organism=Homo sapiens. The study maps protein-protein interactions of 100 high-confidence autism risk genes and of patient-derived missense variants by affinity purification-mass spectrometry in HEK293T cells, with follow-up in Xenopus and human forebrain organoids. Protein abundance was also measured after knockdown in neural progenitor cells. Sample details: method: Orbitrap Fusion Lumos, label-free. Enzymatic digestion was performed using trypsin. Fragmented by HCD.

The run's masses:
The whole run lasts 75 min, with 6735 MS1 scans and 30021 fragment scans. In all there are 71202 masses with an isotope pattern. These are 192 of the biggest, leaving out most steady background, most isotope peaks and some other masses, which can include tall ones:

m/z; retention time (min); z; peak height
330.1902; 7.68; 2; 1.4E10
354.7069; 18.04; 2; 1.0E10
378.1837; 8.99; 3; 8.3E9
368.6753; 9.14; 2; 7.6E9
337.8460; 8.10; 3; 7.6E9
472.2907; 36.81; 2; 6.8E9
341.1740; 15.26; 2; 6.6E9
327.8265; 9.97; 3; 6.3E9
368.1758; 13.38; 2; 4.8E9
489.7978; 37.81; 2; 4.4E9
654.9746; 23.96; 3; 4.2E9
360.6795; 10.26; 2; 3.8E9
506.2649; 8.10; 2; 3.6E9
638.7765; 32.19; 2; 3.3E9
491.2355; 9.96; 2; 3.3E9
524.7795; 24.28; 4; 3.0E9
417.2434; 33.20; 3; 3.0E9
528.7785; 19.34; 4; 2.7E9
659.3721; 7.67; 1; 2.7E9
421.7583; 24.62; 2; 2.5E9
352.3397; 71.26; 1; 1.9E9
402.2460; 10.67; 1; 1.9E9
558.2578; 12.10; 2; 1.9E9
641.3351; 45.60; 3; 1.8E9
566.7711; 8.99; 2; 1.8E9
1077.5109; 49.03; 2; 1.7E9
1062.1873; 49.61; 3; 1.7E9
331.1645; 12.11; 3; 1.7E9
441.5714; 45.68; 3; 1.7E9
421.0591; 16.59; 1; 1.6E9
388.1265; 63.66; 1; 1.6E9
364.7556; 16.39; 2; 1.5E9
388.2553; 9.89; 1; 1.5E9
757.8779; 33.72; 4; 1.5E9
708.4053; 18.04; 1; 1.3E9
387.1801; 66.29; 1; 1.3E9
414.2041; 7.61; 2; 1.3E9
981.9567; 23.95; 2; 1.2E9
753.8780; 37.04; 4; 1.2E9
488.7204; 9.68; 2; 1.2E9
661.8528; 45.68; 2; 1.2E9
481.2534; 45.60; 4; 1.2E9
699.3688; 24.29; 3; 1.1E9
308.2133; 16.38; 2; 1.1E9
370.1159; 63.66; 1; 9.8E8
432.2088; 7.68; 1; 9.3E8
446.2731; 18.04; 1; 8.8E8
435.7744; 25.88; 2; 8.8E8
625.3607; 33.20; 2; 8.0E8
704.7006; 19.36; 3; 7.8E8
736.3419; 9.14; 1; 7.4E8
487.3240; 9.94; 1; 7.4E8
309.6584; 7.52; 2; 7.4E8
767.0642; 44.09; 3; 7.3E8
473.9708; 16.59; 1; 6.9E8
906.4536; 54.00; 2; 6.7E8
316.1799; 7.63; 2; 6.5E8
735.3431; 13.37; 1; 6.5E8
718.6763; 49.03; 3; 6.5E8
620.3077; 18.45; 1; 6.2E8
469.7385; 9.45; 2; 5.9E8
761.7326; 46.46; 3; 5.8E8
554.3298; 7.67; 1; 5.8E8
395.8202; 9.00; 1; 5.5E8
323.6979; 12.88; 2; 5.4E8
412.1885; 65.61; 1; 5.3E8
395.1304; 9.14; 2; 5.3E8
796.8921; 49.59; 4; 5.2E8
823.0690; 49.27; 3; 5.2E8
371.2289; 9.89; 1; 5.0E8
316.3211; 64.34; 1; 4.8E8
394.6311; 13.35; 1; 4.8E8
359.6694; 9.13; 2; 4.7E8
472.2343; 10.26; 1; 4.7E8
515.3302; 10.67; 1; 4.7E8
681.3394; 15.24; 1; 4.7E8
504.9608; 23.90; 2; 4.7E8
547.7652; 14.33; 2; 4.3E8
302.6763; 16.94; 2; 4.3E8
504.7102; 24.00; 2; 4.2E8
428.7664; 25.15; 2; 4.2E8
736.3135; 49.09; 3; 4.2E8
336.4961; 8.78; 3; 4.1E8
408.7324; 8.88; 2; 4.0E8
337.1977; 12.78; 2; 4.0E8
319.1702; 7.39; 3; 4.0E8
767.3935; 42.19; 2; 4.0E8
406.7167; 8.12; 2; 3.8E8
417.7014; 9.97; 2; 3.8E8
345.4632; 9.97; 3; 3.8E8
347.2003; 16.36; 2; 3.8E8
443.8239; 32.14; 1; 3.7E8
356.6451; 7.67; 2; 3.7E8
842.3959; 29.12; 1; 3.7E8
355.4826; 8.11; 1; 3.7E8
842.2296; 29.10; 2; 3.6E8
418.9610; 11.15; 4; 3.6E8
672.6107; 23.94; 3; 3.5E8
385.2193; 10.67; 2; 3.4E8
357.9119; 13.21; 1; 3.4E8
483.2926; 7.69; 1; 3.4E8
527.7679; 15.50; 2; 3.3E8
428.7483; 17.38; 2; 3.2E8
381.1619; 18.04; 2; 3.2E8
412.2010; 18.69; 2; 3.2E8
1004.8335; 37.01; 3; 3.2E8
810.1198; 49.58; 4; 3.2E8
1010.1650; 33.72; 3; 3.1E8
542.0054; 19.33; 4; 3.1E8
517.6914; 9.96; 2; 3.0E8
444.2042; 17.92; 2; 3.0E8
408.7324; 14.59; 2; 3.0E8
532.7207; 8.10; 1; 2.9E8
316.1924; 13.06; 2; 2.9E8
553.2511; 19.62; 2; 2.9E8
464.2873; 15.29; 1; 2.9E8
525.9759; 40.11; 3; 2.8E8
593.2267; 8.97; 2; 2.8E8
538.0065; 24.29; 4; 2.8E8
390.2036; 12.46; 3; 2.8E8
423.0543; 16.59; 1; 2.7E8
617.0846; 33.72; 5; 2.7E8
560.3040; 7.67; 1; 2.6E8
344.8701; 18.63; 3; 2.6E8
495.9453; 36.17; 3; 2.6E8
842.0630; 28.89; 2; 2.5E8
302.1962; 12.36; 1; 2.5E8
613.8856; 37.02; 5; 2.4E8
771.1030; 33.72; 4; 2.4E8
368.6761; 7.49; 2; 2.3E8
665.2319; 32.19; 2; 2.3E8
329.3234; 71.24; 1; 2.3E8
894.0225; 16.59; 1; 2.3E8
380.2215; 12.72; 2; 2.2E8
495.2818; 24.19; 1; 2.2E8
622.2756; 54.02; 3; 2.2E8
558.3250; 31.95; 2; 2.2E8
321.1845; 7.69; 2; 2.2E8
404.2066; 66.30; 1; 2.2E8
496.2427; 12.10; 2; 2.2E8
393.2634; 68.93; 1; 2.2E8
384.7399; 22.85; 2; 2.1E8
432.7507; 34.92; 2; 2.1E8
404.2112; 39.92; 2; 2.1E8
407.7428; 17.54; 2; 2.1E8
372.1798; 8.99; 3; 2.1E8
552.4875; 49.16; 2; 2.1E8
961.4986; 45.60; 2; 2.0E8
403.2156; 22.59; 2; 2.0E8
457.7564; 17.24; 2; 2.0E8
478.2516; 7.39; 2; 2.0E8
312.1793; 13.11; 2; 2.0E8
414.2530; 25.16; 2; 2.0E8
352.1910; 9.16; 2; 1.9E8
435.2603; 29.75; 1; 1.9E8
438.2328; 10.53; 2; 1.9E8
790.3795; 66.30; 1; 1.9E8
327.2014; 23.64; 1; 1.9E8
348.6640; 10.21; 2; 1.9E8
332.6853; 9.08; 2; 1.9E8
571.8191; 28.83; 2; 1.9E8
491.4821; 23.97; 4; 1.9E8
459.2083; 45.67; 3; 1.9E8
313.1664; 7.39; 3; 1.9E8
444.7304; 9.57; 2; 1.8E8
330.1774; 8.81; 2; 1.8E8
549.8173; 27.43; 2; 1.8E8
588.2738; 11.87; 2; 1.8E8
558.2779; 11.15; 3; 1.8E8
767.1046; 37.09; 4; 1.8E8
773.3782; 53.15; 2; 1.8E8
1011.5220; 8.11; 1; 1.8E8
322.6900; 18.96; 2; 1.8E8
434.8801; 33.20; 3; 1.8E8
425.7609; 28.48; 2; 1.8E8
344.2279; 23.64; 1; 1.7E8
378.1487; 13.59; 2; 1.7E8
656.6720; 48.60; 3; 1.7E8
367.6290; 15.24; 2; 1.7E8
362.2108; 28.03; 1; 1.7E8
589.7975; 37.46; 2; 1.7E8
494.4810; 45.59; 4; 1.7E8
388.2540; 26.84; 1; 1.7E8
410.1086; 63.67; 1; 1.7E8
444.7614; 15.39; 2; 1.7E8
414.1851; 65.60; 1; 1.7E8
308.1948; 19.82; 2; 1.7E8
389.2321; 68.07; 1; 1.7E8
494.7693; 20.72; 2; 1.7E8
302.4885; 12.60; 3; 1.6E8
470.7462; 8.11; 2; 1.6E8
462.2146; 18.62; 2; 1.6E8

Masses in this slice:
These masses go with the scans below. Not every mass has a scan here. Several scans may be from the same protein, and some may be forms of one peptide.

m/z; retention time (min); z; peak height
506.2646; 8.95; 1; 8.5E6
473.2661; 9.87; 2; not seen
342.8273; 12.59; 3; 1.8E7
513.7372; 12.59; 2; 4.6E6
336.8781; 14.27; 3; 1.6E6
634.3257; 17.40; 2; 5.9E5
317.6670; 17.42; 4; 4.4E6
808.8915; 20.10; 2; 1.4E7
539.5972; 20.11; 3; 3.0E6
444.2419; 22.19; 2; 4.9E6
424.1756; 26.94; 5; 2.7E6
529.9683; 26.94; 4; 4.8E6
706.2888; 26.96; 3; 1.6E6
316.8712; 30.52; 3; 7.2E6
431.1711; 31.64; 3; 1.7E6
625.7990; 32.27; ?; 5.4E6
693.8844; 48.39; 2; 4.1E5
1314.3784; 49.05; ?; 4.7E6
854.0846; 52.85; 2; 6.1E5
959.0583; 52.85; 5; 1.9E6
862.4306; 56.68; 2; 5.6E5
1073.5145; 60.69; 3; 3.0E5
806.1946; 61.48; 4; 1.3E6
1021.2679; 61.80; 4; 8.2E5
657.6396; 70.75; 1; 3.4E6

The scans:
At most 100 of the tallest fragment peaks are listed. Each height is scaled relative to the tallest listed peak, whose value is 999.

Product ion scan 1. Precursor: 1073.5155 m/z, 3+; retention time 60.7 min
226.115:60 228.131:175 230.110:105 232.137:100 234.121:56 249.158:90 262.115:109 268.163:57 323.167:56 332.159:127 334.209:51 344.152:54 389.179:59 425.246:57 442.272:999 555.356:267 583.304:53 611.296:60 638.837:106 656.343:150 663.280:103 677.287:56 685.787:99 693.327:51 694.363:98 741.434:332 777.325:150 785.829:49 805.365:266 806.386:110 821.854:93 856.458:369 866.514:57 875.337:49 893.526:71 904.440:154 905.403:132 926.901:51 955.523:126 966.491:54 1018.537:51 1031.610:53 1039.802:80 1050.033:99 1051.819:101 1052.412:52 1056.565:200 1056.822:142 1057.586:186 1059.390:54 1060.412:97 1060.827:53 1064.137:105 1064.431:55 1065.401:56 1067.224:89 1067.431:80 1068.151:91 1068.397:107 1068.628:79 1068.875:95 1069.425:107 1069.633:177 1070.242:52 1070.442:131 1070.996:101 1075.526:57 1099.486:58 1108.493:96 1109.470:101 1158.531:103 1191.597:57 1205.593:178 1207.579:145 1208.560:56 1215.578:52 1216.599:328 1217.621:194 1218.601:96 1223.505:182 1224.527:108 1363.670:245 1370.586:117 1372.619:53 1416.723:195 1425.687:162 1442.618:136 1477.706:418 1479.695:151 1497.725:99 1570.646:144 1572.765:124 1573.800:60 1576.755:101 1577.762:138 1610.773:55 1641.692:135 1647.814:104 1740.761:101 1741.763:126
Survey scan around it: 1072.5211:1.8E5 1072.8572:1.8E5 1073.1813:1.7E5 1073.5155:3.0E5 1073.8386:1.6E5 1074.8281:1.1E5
Fragment matches: y_2 +GR = 232.137, y_4 +PL = 442.272, y_5 +L = 555.356, y_6 +W = 741.434, y_7 +D = 856.458, y_8 +V = 955.523, y_9 +T = 1056.565, y_10 +C[Carbamidomethyl] = 1216.599, y_11 +F = 1363.670, y_12 +N = 1477.706, y_13 +V = 1576.755, y_14 +A = 1647.814, b_6 = 663.280, b_7 +N = 777.325, b_10 +QGF = 1109.470, b_11 +N = 1223.505, b_12 +F = 1370.586, b_12++ = 685.787, b_14 +AE = 1570.646, b_14++ = 785.829, b_15 +A = 1641.692, b_16 +V = 1740.761, y_4-NH3 = 425.246, b_12-NH3++ = 677.287, int FN-CO = 234.121, int FN = 262.115, int PLG = 268.163, y_13 isotope = 1577.762, b_16 isotope = 1741.763
What it could be:
- AYHSGFNQGFNFAEAVNFC[Carbamidomethyl]TVDWLPLGR as its M+1 isotope - probable, 90%
Protein: Lysine-specific demethylase 5B (KDM5B, Q9UGL1)

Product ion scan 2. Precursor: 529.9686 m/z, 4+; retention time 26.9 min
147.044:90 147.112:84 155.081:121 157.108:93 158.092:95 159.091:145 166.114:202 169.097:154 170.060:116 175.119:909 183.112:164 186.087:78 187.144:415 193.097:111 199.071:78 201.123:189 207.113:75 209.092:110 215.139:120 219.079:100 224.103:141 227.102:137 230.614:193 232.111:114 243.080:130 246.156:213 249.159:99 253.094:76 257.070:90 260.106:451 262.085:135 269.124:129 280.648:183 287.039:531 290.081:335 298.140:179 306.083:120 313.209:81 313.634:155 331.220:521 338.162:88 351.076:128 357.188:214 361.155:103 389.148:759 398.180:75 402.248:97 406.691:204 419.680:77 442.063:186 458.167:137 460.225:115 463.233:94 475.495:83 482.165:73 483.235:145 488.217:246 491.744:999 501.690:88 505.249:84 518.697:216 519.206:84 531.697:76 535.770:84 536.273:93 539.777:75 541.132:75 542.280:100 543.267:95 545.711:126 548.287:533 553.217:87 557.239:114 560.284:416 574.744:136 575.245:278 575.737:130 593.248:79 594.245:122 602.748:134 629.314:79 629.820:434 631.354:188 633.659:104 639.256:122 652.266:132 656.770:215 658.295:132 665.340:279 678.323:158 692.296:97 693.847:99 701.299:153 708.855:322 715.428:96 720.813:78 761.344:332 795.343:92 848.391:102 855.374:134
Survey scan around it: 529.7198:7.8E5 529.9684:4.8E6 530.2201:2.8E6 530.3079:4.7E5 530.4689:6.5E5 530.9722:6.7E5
Fragment matches: y_1 +R = 175.119, y_2 +R = 331.220, y_2++ = 166.114, y_4 +ND = 560.284, y_4++ = 280.648, y_5++ +D = 338.162, y_6++ +H = 406.691, y_7++ +L = 463.233, y_8++ +G = 491.744, y_9++ +L = 548.287, y_10++ +Y = 629.820, y_11++ +A = 665.340, y_12++ +S = 708.855, b_2 +VC[Carbamidomethyl] = 260.106, b_3 +E[Cation:Fe] = 442.063, b_4 +V = 541.132, y_1-H2O = 157.108, y_1-NH3 = 158.092, y_2-H2O = 313.209, y_4-H2O = 542.280, y_4-NH3 = 543.267, y_5-NH3 = 658.295, y_6-NH3 = 795.343, y_6-NH3++ = 398.180, y_8-NH3++ = 483.235, y_9-NH3++ = 539.777, a_2 = 232.111, int HDND = 482.165
What it could be:
- VC[Carbamidomethyl]EVC[Carbamidomethyl]SAYLGLHDNDRR and an iron(III) ion in place of three protons (+52.911 Da), position not fixed by the fragments - probable, 90%
Protein: Putative RNA-binding protein Luc7-like 2 (LUC7L2, Q9Y383) (or a close relative)

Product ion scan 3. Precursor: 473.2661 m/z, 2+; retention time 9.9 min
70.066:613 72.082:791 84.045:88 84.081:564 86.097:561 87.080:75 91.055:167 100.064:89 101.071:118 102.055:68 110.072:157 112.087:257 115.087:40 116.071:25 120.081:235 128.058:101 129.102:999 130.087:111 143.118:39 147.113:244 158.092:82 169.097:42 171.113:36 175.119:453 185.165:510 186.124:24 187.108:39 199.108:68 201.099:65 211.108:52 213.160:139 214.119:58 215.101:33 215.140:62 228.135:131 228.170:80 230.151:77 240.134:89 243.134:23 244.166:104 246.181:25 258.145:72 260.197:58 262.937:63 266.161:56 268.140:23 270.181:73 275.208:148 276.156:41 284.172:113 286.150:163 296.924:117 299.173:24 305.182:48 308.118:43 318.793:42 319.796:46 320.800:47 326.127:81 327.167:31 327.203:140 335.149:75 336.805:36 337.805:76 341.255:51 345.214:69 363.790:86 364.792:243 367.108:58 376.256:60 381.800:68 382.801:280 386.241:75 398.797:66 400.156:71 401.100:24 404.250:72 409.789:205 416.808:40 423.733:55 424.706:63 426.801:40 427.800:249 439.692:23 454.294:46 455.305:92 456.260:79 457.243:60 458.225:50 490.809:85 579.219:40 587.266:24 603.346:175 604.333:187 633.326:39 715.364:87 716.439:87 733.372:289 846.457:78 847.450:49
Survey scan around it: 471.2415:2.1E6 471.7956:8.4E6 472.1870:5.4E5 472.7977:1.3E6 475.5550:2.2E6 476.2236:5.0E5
Fragment matches: y_1 +K = 147.113, y_2 +E = 276.156, y_3 +K = 404.250, y_5 +AE = 604.333, y_6 +E = 733.372, y_7 +L = 846.457, y_7++ = 423.733, b_2 +VL = 213.160, y_1-H2O = 129.102, y_1-NH3 = 130.087, y_2-H2O = 258.145, y_3-H2O = 386.241, y_6-H2O = 715.364, a_2 = 185.165, int EAEK = 458.225, V immonium = 72.082, E-H2O immonium = 84.045, K-NH3 immonium = 84.081, L/I immonium = 86.097, E immonium = 102.055
What it could be:
- VLEAEKEK - secure, 99%
Protein: Centrosomal protein of 55 kDa (CEP55, Q53EZ4)

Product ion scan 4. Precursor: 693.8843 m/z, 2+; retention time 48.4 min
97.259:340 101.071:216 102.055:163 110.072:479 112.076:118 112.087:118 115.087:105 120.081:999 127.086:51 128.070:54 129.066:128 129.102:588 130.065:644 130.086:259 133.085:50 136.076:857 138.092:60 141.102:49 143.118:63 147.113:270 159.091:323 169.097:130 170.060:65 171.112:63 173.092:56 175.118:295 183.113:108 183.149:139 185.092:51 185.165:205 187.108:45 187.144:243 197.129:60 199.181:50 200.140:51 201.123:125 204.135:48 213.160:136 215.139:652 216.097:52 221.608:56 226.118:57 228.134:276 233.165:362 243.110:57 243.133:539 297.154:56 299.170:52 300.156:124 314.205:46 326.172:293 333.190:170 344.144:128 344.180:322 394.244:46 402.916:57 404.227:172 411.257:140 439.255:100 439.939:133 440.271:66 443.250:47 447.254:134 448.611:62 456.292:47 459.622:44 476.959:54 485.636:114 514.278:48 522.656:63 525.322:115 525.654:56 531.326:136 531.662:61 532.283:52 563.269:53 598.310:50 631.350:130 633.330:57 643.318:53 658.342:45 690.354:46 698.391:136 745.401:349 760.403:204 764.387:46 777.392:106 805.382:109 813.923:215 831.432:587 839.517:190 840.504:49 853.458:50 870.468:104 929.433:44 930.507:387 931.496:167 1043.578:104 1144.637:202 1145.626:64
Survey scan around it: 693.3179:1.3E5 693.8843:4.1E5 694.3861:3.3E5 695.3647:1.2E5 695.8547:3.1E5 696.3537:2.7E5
Fragment matches: y_1 +K = 147.113, y_2 +W = 333.190, y_3 +A = 404.227, y_4 +Q = 532.283, y_5 +V = 631.350, y_6 +E = 760.403, y_7 +A = 831.432, y_8 +V = 930.507, y_9 +L = 1043.578, y_10 +T = 1144.637, b_2 +LE = 243.133, b_3 +T = 344.180, y_1-H2O = 129.102, y_1-NH3 = 130.086, y_4-H2O = 514.278, b_3-H2O = 326.172, b_4-H2O = 439.255, a_2 = 215.139, int VQA = 299.170, int VAE = 300.156, int TLV = 314.205, int ETLV = 443.250, Q immonium = 101.071, E immonium = 102.055, W immonium = 159.091
What it could be:
- LETLVAEVQAWK - secure, 99%
Protein: Lysine-specific demethylase 5B (KDM5B, Q9UGL1)

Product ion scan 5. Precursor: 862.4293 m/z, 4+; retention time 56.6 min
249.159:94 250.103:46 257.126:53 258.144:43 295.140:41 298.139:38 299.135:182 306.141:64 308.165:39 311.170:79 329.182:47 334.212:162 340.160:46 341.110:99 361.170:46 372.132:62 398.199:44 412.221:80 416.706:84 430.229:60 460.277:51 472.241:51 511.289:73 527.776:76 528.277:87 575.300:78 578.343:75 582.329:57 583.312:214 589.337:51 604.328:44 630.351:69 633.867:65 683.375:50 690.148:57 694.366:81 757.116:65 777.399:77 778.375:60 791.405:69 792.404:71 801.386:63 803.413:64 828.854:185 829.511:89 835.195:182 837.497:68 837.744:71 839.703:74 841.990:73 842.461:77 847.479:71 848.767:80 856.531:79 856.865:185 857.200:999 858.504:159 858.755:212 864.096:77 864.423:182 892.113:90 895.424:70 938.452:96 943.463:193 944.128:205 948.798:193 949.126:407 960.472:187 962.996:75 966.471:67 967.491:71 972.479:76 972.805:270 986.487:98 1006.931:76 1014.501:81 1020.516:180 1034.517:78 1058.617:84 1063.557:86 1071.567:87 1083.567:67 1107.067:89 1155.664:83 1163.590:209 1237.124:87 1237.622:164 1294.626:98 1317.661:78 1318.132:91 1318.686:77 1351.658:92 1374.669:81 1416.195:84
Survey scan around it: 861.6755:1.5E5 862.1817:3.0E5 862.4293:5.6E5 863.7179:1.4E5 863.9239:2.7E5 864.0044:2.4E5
Fragment matches: y_4 = 460.277, y_5 +D = 575.300, y_13++ = 792.404, y_16++ +NNI = 962.996, y_20++ = 1163.590, y_21++ +F = 1237.124, y_24+++ +PNC[Carbamidomethyl] = 948.798, y_25+++ +A = 972.479, b_3 +LSQ = 329.182, b_4 +T = 430.229, y_2-H2O = 258.144, b_3-H2O = 311.170, b_4-H2O = 412.221, b_5-H2O = 511.289, b_6-H2O = 582.329, b_6-NH3 = 583.312, y_24+++ isotope = 949.126, y_25+++ isotope = 972.805, y_21++ isotope = 1237.622
What it could be:
- LSQTVAPNC[Carbamidomethyl]FNSSINNIHEMEIQLKDALEK as its M+3 isotope - favoured, 65%
- LSQTVAPN[Deamidated]C[Carbamidomethyl]FNSSINNIHEMEIQLKDALEK as its M+2 isotope - outside chance, 15%
Protein: Centrosomal protein of 55 kDa (CEP55, Q53EZ4), if the peptide is right

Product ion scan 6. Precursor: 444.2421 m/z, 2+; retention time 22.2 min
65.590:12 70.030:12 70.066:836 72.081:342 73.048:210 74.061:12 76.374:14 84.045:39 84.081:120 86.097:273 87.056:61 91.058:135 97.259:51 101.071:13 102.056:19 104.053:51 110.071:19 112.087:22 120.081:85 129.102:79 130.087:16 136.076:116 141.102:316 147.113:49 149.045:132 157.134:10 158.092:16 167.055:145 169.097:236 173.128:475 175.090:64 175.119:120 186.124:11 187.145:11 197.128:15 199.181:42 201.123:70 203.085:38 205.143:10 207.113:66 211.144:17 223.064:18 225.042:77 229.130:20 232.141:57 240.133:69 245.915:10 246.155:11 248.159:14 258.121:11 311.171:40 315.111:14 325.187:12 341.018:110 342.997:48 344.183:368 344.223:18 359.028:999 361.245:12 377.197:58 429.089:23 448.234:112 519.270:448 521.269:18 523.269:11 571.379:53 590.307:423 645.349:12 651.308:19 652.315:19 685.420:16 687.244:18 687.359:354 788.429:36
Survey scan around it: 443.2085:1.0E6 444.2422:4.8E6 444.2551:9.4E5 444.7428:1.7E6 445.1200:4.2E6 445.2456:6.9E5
Fragment matches: y_1 +R = 175.119, y_2 +A = 246.155, y_3 +M = 377.197, y_4 +A = 448.234, y_5 +A = 519.270, y_6 +A = 590.307, y_7 +P = 687.359, y_7++ = 344.183, b_2 +SL = 201.123, y_1-NH3 = 158.092, y_2-NH3 = 229.130, a_2 = 173.128, int PA-CO = 141.102, int PA = 169.097, int AM-CO = 175.090, int AM = 203.085, int LP = 211.144, int PAA = 240.133, int PAAA = 311.171, P immonium = 70.066, L/I immonium = 86.097, M immonium = 104.053, R-NH3 immonium = 112.087
What it could be:
- SLPAAAMAR - secure, 99%
Protein: Isoform 4 of Splicing factor 1 (SF1, Q15637-4) (or a close relative)

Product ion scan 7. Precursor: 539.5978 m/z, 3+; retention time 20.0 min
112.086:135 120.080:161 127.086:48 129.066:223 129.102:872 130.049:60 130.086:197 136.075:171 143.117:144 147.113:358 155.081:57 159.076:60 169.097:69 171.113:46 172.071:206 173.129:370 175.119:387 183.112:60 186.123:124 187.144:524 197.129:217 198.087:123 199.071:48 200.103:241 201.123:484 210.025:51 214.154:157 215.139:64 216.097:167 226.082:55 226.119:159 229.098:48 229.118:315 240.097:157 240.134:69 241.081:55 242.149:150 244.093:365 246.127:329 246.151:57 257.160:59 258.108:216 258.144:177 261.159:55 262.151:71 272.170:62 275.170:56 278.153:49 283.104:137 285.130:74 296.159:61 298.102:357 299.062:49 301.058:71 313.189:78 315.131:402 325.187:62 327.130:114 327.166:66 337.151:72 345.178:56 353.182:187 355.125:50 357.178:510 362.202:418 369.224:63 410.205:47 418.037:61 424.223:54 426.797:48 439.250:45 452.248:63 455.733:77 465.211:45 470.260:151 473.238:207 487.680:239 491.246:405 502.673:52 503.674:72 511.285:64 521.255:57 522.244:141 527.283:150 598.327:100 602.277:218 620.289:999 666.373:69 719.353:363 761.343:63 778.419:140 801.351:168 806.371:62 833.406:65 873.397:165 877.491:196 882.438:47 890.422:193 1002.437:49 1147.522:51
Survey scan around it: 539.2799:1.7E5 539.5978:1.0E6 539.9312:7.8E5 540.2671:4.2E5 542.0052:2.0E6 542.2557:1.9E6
Fragment matches: y_1 +K = 147.113, y_2 +Q = 275.170, y_3 +S = 362.202, y_4 +E = 491.246, y_4++ = 246.127, y_5 +E = 620.289, y_6 +V = 719.353, y_7 +N = 833.406, y_8 +G = 890.422, y_11 +GAE = 1147.522, b_2 +VE = 229.118, b_3 +Q = 357.178, b_4 +L = 470.260, b_5 +G = 527.283, b_6 +A = 598.327, y_1-H2O = 129.102, y_1-NH3 = 130.086, y_2-H2O = 257.160, y_2-NH3 = 258.144, y_3-NH3 = 345.178, y_4-H2O = 473.238, y_5-H2O = 602.277, y_8-NH3 = 873.397, y_9-NH3 = 1002.437, b_4-H2O = 452.248, a_2 = 201.123, int GAE-H2O = 240.097, int LGA = 242.149, int GAE = 258.108, int GAEG = 315.131
What it could be:
- VEQLGAEGNVEESQK - secure, 99%
Protein: Putative RNA-binding protein Luc7-like 2 (LUC7L2, Q9Y383)

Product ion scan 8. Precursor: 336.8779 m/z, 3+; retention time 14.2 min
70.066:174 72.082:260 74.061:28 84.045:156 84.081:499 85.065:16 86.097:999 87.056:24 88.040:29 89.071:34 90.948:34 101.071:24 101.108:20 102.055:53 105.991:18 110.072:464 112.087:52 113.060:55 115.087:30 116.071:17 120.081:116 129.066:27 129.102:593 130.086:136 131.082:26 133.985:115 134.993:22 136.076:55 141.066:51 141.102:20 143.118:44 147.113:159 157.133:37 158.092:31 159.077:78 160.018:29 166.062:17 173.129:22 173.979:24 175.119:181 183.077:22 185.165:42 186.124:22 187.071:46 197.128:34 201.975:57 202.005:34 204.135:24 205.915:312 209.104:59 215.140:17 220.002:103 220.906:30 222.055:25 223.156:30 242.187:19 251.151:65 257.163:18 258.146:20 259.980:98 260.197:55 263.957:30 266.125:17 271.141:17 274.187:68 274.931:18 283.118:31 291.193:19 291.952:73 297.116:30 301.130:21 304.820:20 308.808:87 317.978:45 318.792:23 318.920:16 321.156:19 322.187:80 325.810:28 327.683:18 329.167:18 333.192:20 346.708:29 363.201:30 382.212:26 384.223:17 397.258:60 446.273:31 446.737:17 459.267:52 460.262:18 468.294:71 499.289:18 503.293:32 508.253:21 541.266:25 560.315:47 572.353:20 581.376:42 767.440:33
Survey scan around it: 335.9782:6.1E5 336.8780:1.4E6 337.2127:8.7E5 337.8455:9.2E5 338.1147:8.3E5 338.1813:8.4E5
Fragment matches: y_1 +K = 147.113, y_1++ = 74.061, y_2 +L = 260.197, y_3 +H = 397.258, y_4 +A = 468.294, y_5 +I = 581.376, y_5++ = 291.193, y_7 +GE = 767.440, y_7++ = 384.223, b_2 +LK = 242.187, y_1-H2O = 129.102, y_1-NH3 = 130.086, y_6-H2O++ = 346.708, b_3-H2O++ = 141.102, int IAH = 322.187, E-H2O immonium = 84.045, K-NH3 immonium = 84.081, L/I immonium = 86.097, K immonium = 101.108, E immonium = 102.055, H immonium = 110.072
What it could be:
- LKGEIAHLK - secure, 99%
Protein: Centrosomal protein of 55 kDa (CEP55, Q53EZ4)

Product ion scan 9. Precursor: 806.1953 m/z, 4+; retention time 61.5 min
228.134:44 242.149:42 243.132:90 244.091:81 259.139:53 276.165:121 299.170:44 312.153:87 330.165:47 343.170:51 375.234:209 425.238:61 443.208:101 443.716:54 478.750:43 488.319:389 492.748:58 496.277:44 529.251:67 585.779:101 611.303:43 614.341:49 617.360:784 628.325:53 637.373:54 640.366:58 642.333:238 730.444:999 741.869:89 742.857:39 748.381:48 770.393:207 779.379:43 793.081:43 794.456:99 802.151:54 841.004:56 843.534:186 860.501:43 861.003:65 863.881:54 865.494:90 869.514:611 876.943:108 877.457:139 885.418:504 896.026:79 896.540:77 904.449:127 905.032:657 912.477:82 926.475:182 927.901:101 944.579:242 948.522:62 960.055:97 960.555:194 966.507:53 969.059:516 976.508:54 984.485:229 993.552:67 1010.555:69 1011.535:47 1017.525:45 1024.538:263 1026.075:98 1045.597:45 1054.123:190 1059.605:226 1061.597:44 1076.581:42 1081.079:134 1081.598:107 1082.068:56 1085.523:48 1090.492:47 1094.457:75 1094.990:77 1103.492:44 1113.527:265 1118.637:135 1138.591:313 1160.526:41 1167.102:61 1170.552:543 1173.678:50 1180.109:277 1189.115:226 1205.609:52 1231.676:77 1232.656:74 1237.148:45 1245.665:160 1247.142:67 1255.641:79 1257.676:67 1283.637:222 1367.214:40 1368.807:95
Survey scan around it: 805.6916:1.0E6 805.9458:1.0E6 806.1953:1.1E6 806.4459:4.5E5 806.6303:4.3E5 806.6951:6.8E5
Fragment matches: y_2 +TR = 276.165, y_3 +V = 375.234, y_4 +L = 488.319, y_5 +E = 617.360, y_6 +I = 730.444, y_7 +L = 843.534, y_8 +T = 944.579, y_9 +D = 1059.605, y_12 +PVL = 1368.807, y_15++ +GRV = 841.004, y_16++ +G = 869.514, y_17++ +A = 905.032, y_18++ +Q = 969.059, y_20++ +GL = 1054.123, y_21++ +E = 1118.637, b_3 +ARD = 343.170, b_4 +W = 529.251, b_5 +L = 642.333, b_6 +Q = 770.393, b_7 +D = 885.418, b_8 +V = 984.485, b_8++ = 492.748, b_9 +E = 1113.527, b_10 +G = 1170.552, b_10++ = 585.779, b_11 +L = 1283.637, b_13++ +QA = 741.869, b_16++ +GGR = 876.943, b_17++ +V = 926.475, b_19++ +PV = 1024.538, b_20++ +L = 1081.079, b_21++ +D = 1138.591, b_22++ +T = 1189.115, b_22+++ = 793.081, b_23++ +L = 1245.665, y_2-NH3 = 259.139, y_16-H2O++ = 860.501, y_16-NH3++ = 861.003, y_17-H2O++ = 896.026, y_18-H2O++ = 960.055, y_18-NH3++ = 960.555, y_20-NH3++ = 1045.597, b_22-H2O++ = 1180.109, b_23-NH3++ = 1237.148, a_5 = 614.341, a_11 = 1255.641, int LQ = 242.149, int IE = 243.132, int QD = 244.091, int GLQ = 299.170, int LDT-H2O = 312.153, int LDT = 330.165, int PVLD = 425.238
What it could be:
- ARDWLQDVEGLQAGGRVPVLDTLIELVTR as its M+2 isotope - secure, 99%
Protein: Lysine-specific demethylase 5B (KDM5B, Q9UGL1)

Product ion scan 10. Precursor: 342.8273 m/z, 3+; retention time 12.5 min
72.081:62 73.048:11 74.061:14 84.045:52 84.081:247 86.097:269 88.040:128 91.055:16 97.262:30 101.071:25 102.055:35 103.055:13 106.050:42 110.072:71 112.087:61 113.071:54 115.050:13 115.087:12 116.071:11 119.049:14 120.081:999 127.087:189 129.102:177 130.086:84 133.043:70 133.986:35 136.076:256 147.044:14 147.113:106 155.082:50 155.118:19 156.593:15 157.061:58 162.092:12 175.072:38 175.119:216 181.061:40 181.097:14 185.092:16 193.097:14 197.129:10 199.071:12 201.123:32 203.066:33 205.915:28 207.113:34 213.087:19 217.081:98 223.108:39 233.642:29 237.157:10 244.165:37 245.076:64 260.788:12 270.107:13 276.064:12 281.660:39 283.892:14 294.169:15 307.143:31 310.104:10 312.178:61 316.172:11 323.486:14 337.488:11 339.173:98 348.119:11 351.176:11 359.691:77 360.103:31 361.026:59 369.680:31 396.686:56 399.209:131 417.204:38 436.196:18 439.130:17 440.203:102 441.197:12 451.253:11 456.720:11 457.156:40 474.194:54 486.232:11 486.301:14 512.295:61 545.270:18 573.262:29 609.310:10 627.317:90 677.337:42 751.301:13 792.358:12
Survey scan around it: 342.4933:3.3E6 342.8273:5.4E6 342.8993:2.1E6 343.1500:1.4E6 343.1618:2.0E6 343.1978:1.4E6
Fragment matches: y_1 +K = 147.113, y_1++ = 74.061, y_2 +C[Carbamidomethyl] = 307.143, y_4++ +RV = 281.660, y_5 +D = 677.337, y_5++ = 339.173, y_6++ +D = 396.686, y_7++ +S = 440.203, y_1-H2O = 129.102, y_1-NH3 = 130.086, a_2 = 207.113, int SDDR = 474.194, int DDRV = 486.232, V immonium = 72.081, K-NH3 immonium = 84.081, D immonium = 88.040, R-NH3 immonium = 112.087, F immonium = 120.081, C(cam) immonium = 133.043
What it could be:
- FSDDRVC[Carbamidomethyl]K - secure, 99%
Protein: Putative RNA-binding protein Luc7-like 2 (LUC7L2, Q9Y383)

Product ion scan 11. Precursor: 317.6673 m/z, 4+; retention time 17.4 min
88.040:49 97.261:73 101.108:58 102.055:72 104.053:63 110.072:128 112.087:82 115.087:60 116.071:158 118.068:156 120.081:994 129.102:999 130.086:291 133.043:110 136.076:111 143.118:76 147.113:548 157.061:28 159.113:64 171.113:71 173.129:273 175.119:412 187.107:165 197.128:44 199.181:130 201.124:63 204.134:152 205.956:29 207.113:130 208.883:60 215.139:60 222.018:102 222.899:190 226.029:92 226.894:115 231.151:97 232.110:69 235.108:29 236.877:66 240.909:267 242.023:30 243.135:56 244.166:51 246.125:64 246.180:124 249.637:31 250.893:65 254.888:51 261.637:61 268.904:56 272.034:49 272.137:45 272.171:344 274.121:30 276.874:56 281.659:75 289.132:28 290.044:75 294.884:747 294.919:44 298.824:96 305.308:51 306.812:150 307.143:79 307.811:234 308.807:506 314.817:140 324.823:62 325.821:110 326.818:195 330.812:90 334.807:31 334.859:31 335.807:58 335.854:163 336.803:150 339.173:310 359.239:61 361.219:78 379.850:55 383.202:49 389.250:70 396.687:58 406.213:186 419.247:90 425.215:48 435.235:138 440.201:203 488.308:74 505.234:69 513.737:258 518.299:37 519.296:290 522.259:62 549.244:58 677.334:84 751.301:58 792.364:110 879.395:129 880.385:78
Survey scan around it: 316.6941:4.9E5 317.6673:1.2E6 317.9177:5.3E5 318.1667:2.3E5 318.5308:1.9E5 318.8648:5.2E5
Relative to scan 10, the neutral mass is about 241.18 Da heavier. Recurring here: scan 10's y_1, y_2, y_4++, y_5, y_5++, y_6++ and y_7++.
Fragment matches: y_1 +K = 147.113, y_2 +C[Carbamidomethyl] = 307.143, y_3 +V = 406.213, y_4++ +R = 281.659, y_5 +D = 677.334, y_5++ = 339.173, y_6 +D = 792.364, y_6++ = 396.687, y_7 +S = 879.395, y_7++ = 440.201, y_8++ +F = 513.737, b_3 +IKF = 389.250, y_1-H2O = 129.102, y_1-NH3 = 130.086, y_2-H2O = 289.132, D immonium = 88.040, K immonium = 101.108, R-NH3 immonium = 112.087, F immonium = 120.081, C(cam) immonium = 133.043
What it could be:
- IKFSDDRVC[Carbamidomethyl]K - secure, 99%
Protein: Putative RNA-binding protein Luc7-like 2 (LUC7L2, Q9Y383)

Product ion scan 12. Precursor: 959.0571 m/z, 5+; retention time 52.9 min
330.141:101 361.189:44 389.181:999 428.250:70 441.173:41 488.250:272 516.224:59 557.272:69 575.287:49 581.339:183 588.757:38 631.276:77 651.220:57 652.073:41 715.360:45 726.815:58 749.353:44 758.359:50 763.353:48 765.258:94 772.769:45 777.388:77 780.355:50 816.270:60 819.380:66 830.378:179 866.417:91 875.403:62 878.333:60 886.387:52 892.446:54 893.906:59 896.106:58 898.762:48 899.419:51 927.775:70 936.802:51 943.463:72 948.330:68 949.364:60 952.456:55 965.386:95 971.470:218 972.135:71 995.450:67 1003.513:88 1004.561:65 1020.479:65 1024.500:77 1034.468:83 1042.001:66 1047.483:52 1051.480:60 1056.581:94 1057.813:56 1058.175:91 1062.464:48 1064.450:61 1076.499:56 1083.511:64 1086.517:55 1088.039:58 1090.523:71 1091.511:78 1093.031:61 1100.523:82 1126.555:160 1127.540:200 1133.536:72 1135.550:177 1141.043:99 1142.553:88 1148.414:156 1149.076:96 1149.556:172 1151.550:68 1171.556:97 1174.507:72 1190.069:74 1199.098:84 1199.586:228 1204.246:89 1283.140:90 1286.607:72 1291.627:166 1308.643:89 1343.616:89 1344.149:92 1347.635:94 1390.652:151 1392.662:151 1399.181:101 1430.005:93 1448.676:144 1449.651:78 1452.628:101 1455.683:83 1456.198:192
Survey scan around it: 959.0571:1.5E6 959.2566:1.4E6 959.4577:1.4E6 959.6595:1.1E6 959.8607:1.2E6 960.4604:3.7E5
Fragment matches: no assignments
What it could be: unknown

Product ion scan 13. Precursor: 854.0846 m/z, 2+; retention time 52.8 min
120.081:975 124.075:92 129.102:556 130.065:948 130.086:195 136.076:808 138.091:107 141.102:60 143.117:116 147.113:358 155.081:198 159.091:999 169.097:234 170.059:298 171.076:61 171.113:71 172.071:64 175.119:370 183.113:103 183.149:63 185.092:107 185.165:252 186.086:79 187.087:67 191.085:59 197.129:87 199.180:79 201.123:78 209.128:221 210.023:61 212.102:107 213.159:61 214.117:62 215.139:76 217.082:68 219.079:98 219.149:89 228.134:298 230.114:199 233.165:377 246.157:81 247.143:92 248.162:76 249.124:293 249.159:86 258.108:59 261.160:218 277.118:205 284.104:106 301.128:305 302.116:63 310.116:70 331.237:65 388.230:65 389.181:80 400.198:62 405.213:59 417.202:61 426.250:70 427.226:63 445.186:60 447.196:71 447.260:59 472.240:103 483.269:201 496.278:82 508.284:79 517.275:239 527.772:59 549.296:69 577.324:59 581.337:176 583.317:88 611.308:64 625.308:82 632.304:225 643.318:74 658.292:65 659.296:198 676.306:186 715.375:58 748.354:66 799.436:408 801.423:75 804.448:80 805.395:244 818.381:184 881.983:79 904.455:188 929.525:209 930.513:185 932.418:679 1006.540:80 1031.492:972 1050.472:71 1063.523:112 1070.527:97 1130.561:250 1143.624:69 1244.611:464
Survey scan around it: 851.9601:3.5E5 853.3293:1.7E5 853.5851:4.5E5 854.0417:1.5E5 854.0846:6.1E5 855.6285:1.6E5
Fragment matches: no assignments
What it could be: unknown

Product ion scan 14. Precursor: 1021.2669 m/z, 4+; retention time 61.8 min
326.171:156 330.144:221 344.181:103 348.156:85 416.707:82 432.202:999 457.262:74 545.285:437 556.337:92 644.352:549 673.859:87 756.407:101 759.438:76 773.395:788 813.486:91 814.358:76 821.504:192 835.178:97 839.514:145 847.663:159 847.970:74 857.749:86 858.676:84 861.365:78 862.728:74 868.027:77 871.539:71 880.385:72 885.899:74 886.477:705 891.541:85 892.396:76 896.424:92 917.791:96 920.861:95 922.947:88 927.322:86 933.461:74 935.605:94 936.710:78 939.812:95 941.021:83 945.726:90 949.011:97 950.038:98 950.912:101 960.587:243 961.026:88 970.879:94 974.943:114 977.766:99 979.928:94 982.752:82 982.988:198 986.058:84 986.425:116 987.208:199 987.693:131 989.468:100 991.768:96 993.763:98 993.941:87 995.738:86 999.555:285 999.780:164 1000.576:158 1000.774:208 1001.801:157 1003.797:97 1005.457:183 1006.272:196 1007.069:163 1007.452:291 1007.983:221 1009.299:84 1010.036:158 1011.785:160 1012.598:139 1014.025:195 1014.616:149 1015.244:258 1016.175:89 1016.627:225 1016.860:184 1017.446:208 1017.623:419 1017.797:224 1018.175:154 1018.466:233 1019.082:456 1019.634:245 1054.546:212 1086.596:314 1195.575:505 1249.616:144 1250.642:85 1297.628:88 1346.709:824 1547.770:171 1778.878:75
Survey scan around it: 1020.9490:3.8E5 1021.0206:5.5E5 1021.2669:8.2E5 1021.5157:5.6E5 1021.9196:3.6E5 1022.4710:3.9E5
Fragment matches: y_3 +C[Carbamidomethyl]PR = 432.202, y_4 +L = 545.285, y_5 +V = 644.352, y_6 +E = 773.395, y_7 +L = 886.477, y_8 +L = 999.555, y_9 +S = 1086.596, y_11 +PY = 1346.709, y_11++ = 673.859, y_13 +NS = 1547.770, b_3 +LET = 344.181, b_4 +L = 457.262, b_5 +V = 556.337, b_7 +AE = 756.407, b_3-H2O = 326.171, int SPY-H2O = 330.144, int SPY = 348.156
What it could be:
- LETLVAEVQAWKEC[Carbamidomethyl]AVNTFLTENSPYSLLEVLC[Carbamidomethyl]PR as its M+2 isotope - favoured, 70%
- LETLVAEVQAWKEC[Carbamidomethyl]AVN[Deamidated]TFLTENSPYSLLEVLC[Carbamidomethyl]PR as its M+1 isotope - outside chance, 10%
Protein: Lysine-specific demethylase 5B (KDM5B, Q9UGL1), if the peptide is right

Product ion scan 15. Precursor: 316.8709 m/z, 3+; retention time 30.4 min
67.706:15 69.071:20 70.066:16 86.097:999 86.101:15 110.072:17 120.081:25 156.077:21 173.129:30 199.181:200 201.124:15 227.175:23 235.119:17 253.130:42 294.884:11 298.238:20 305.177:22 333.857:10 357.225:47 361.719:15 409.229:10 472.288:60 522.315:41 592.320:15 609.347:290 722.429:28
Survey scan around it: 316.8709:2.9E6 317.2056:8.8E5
Fragment matches: y_6 = 722.429, y_6++ = 361.719, b_2 +IL = 227.175, a_2 = 199.181, int LRS = 357.225, L/I immonium = 86.097, F immonium = 120.081
What it could be:
- ILRSKFGK - uncertain, 40%
Protein: Paired box protein Pax-3 (PAX3, P23760), if the peptide is right

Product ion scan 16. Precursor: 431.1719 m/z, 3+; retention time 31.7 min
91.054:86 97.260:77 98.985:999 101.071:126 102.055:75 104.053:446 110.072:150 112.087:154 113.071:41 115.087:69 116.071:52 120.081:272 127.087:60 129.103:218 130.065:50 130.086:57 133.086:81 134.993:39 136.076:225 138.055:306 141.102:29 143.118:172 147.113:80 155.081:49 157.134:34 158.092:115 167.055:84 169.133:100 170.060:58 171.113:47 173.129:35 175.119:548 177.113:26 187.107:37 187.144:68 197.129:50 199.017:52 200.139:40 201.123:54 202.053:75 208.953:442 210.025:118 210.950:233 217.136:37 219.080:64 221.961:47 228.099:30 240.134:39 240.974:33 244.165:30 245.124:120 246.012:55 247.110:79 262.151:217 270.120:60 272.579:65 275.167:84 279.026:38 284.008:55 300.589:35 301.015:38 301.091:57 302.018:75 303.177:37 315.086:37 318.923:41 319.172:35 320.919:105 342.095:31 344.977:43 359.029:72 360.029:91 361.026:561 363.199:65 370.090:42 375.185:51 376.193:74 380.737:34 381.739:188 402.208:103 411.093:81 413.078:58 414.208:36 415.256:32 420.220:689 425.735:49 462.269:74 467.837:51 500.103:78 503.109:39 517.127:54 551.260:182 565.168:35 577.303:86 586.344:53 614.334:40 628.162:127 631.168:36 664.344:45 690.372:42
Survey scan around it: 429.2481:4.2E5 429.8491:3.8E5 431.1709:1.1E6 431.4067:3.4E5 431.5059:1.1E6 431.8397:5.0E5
Fragment matches: y_1 +R = 175.119, y_2 +S = 262.151, y_3 +T = 363.199, y_4 +G = 420.220, y_5 +M = 551.260, y_6 +L = 664.344, b_2 +AM[Oxidation] = 219.080, b_4 +LD[Cation:Fe] = 500.103, b_5 +Q = 628.162, y_1-NH3 = 158.092, y_2-NH3 = 245.124, y_4-H2O = 402.208, b_2-CH4SO = 155.081, Q immonium = 101.071, M immonium = 104.053, R-NH3 immonium = 112.087
What it could be:
- AM[Oxidation]LDQLMGTSR with an iron(III) ion in place of three protons (+52.911 Da); the site is not settled - probable, 90%
Protein: Putative RNA-binding protein Luc7-like 2 (LUC7L2, Q9Y383)

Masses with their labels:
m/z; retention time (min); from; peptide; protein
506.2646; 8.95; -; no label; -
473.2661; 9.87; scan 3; VLEAEKEK; CEP55
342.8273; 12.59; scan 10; FSDDRVC[Carbamidomethyl]K; LUC7L2
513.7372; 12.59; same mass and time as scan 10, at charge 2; FSDDRVC[Carbamidomethyl]K; LUC7L2
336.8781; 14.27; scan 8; LKGEIAHLK; CEP55
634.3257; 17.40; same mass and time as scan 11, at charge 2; IKFSDDRVC[Carbamidomethyl]K; LUC7L2
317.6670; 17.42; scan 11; IKFSDDRVC[Carbamidomethyl]K; LUC7L2
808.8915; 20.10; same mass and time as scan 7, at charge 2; VEQLGAEGNVEESQK; LUC7L2
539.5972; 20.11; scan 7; VEQLGAEGNVEESQK; LUC7L2
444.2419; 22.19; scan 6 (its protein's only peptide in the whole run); SLPAAAMAR; SF1 (or a close relative) (rests on one peptide)
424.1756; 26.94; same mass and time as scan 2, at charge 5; VC[Carbamidomethyl]EVC[Carbamidomethyl]SAYLGLHDNDRR with an iron(III) ion in place of three protons (+52.911 Da); the site is not settled; LUC7L2 (or a close relative)
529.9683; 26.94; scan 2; VC[Carbamidomethyl]EVC[Carbamidomethyl]SAYLGLHDNDRR with an iron(III) ion in place of three protons (+52.911 Da); the site is not settled; LUC7L2 (or a close relative)
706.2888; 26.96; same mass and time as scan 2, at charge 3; VC[Carbamidomethyl]EVC[Carbamidomethyl]SAYLGLHDNDRR and an iron(III) ion in place of three protons (+52.911 Da), position not fixed by the fragments; LUC7L2 (or a close relative)
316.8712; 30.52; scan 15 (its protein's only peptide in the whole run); ILRSKFGK (only a guess); PAX3, if the peptide is right (rests on one peptide)
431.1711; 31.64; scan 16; AM[Oxidation]LDQLMGTSR with an iron(III) ion in place of three protons (+52.911 Da); the site is not settled; LUC7L2
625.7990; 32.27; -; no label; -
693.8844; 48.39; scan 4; LETLVAEVQAWK; KDM5B
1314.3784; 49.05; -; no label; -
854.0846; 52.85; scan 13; no label; -
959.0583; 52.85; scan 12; no label; -
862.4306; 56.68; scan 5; LSQTVAPNC[Carbamidomethyl]FNSSINNIHEMEIQLKDALEK as its M+3 isotope (uncertain); CEP55, if the peptide is right
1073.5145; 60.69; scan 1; AYHSGFNQGFNFAEAVNFC[Carbamidomethyl]TVDWLPLGR as its M+1 isotope; KDM5B
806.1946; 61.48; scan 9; ARDWLQDVEGLQAGGRVPVLDTLIELVTR as its M+2 isotope; KDM5B
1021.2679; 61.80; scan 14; LETLVAEVQAWKEC[Carbamidomethyl]AVNTFLTENSPYSLLEVLC[Carbamidomethyl]PR as its M+2 isotope (uncertain); KDM5B, if the peptide is right
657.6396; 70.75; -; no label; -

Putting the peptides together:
- Scans 1, 4 and 9: 3 peptides of Lysine-specific demethylase 5B (KDM5B, Q9UGL1). These scans cover residues 585-612, 1017-1045 and 1059-1070 of its 1544 residues. Scan 14 may belong here too.
- Scans 2, 7, 10, 11 and 16: 5 peptides of Putative RNA-binding protein Luc7-like 2 (LUC7L2, Q9Y383). These scans cover residues 9-19, 28-37, 140-154 and 189-205 of its 392 residues. 1 of the peptides could also come from a close relative.
- Scans 3 and 8: 2 peptides of Centrosomal protein of 55 kDa (CEP55, Q53EZ4). These scans cover residues 30-38 and 65-72 of its 464 residues. Scan 5 may belong here too.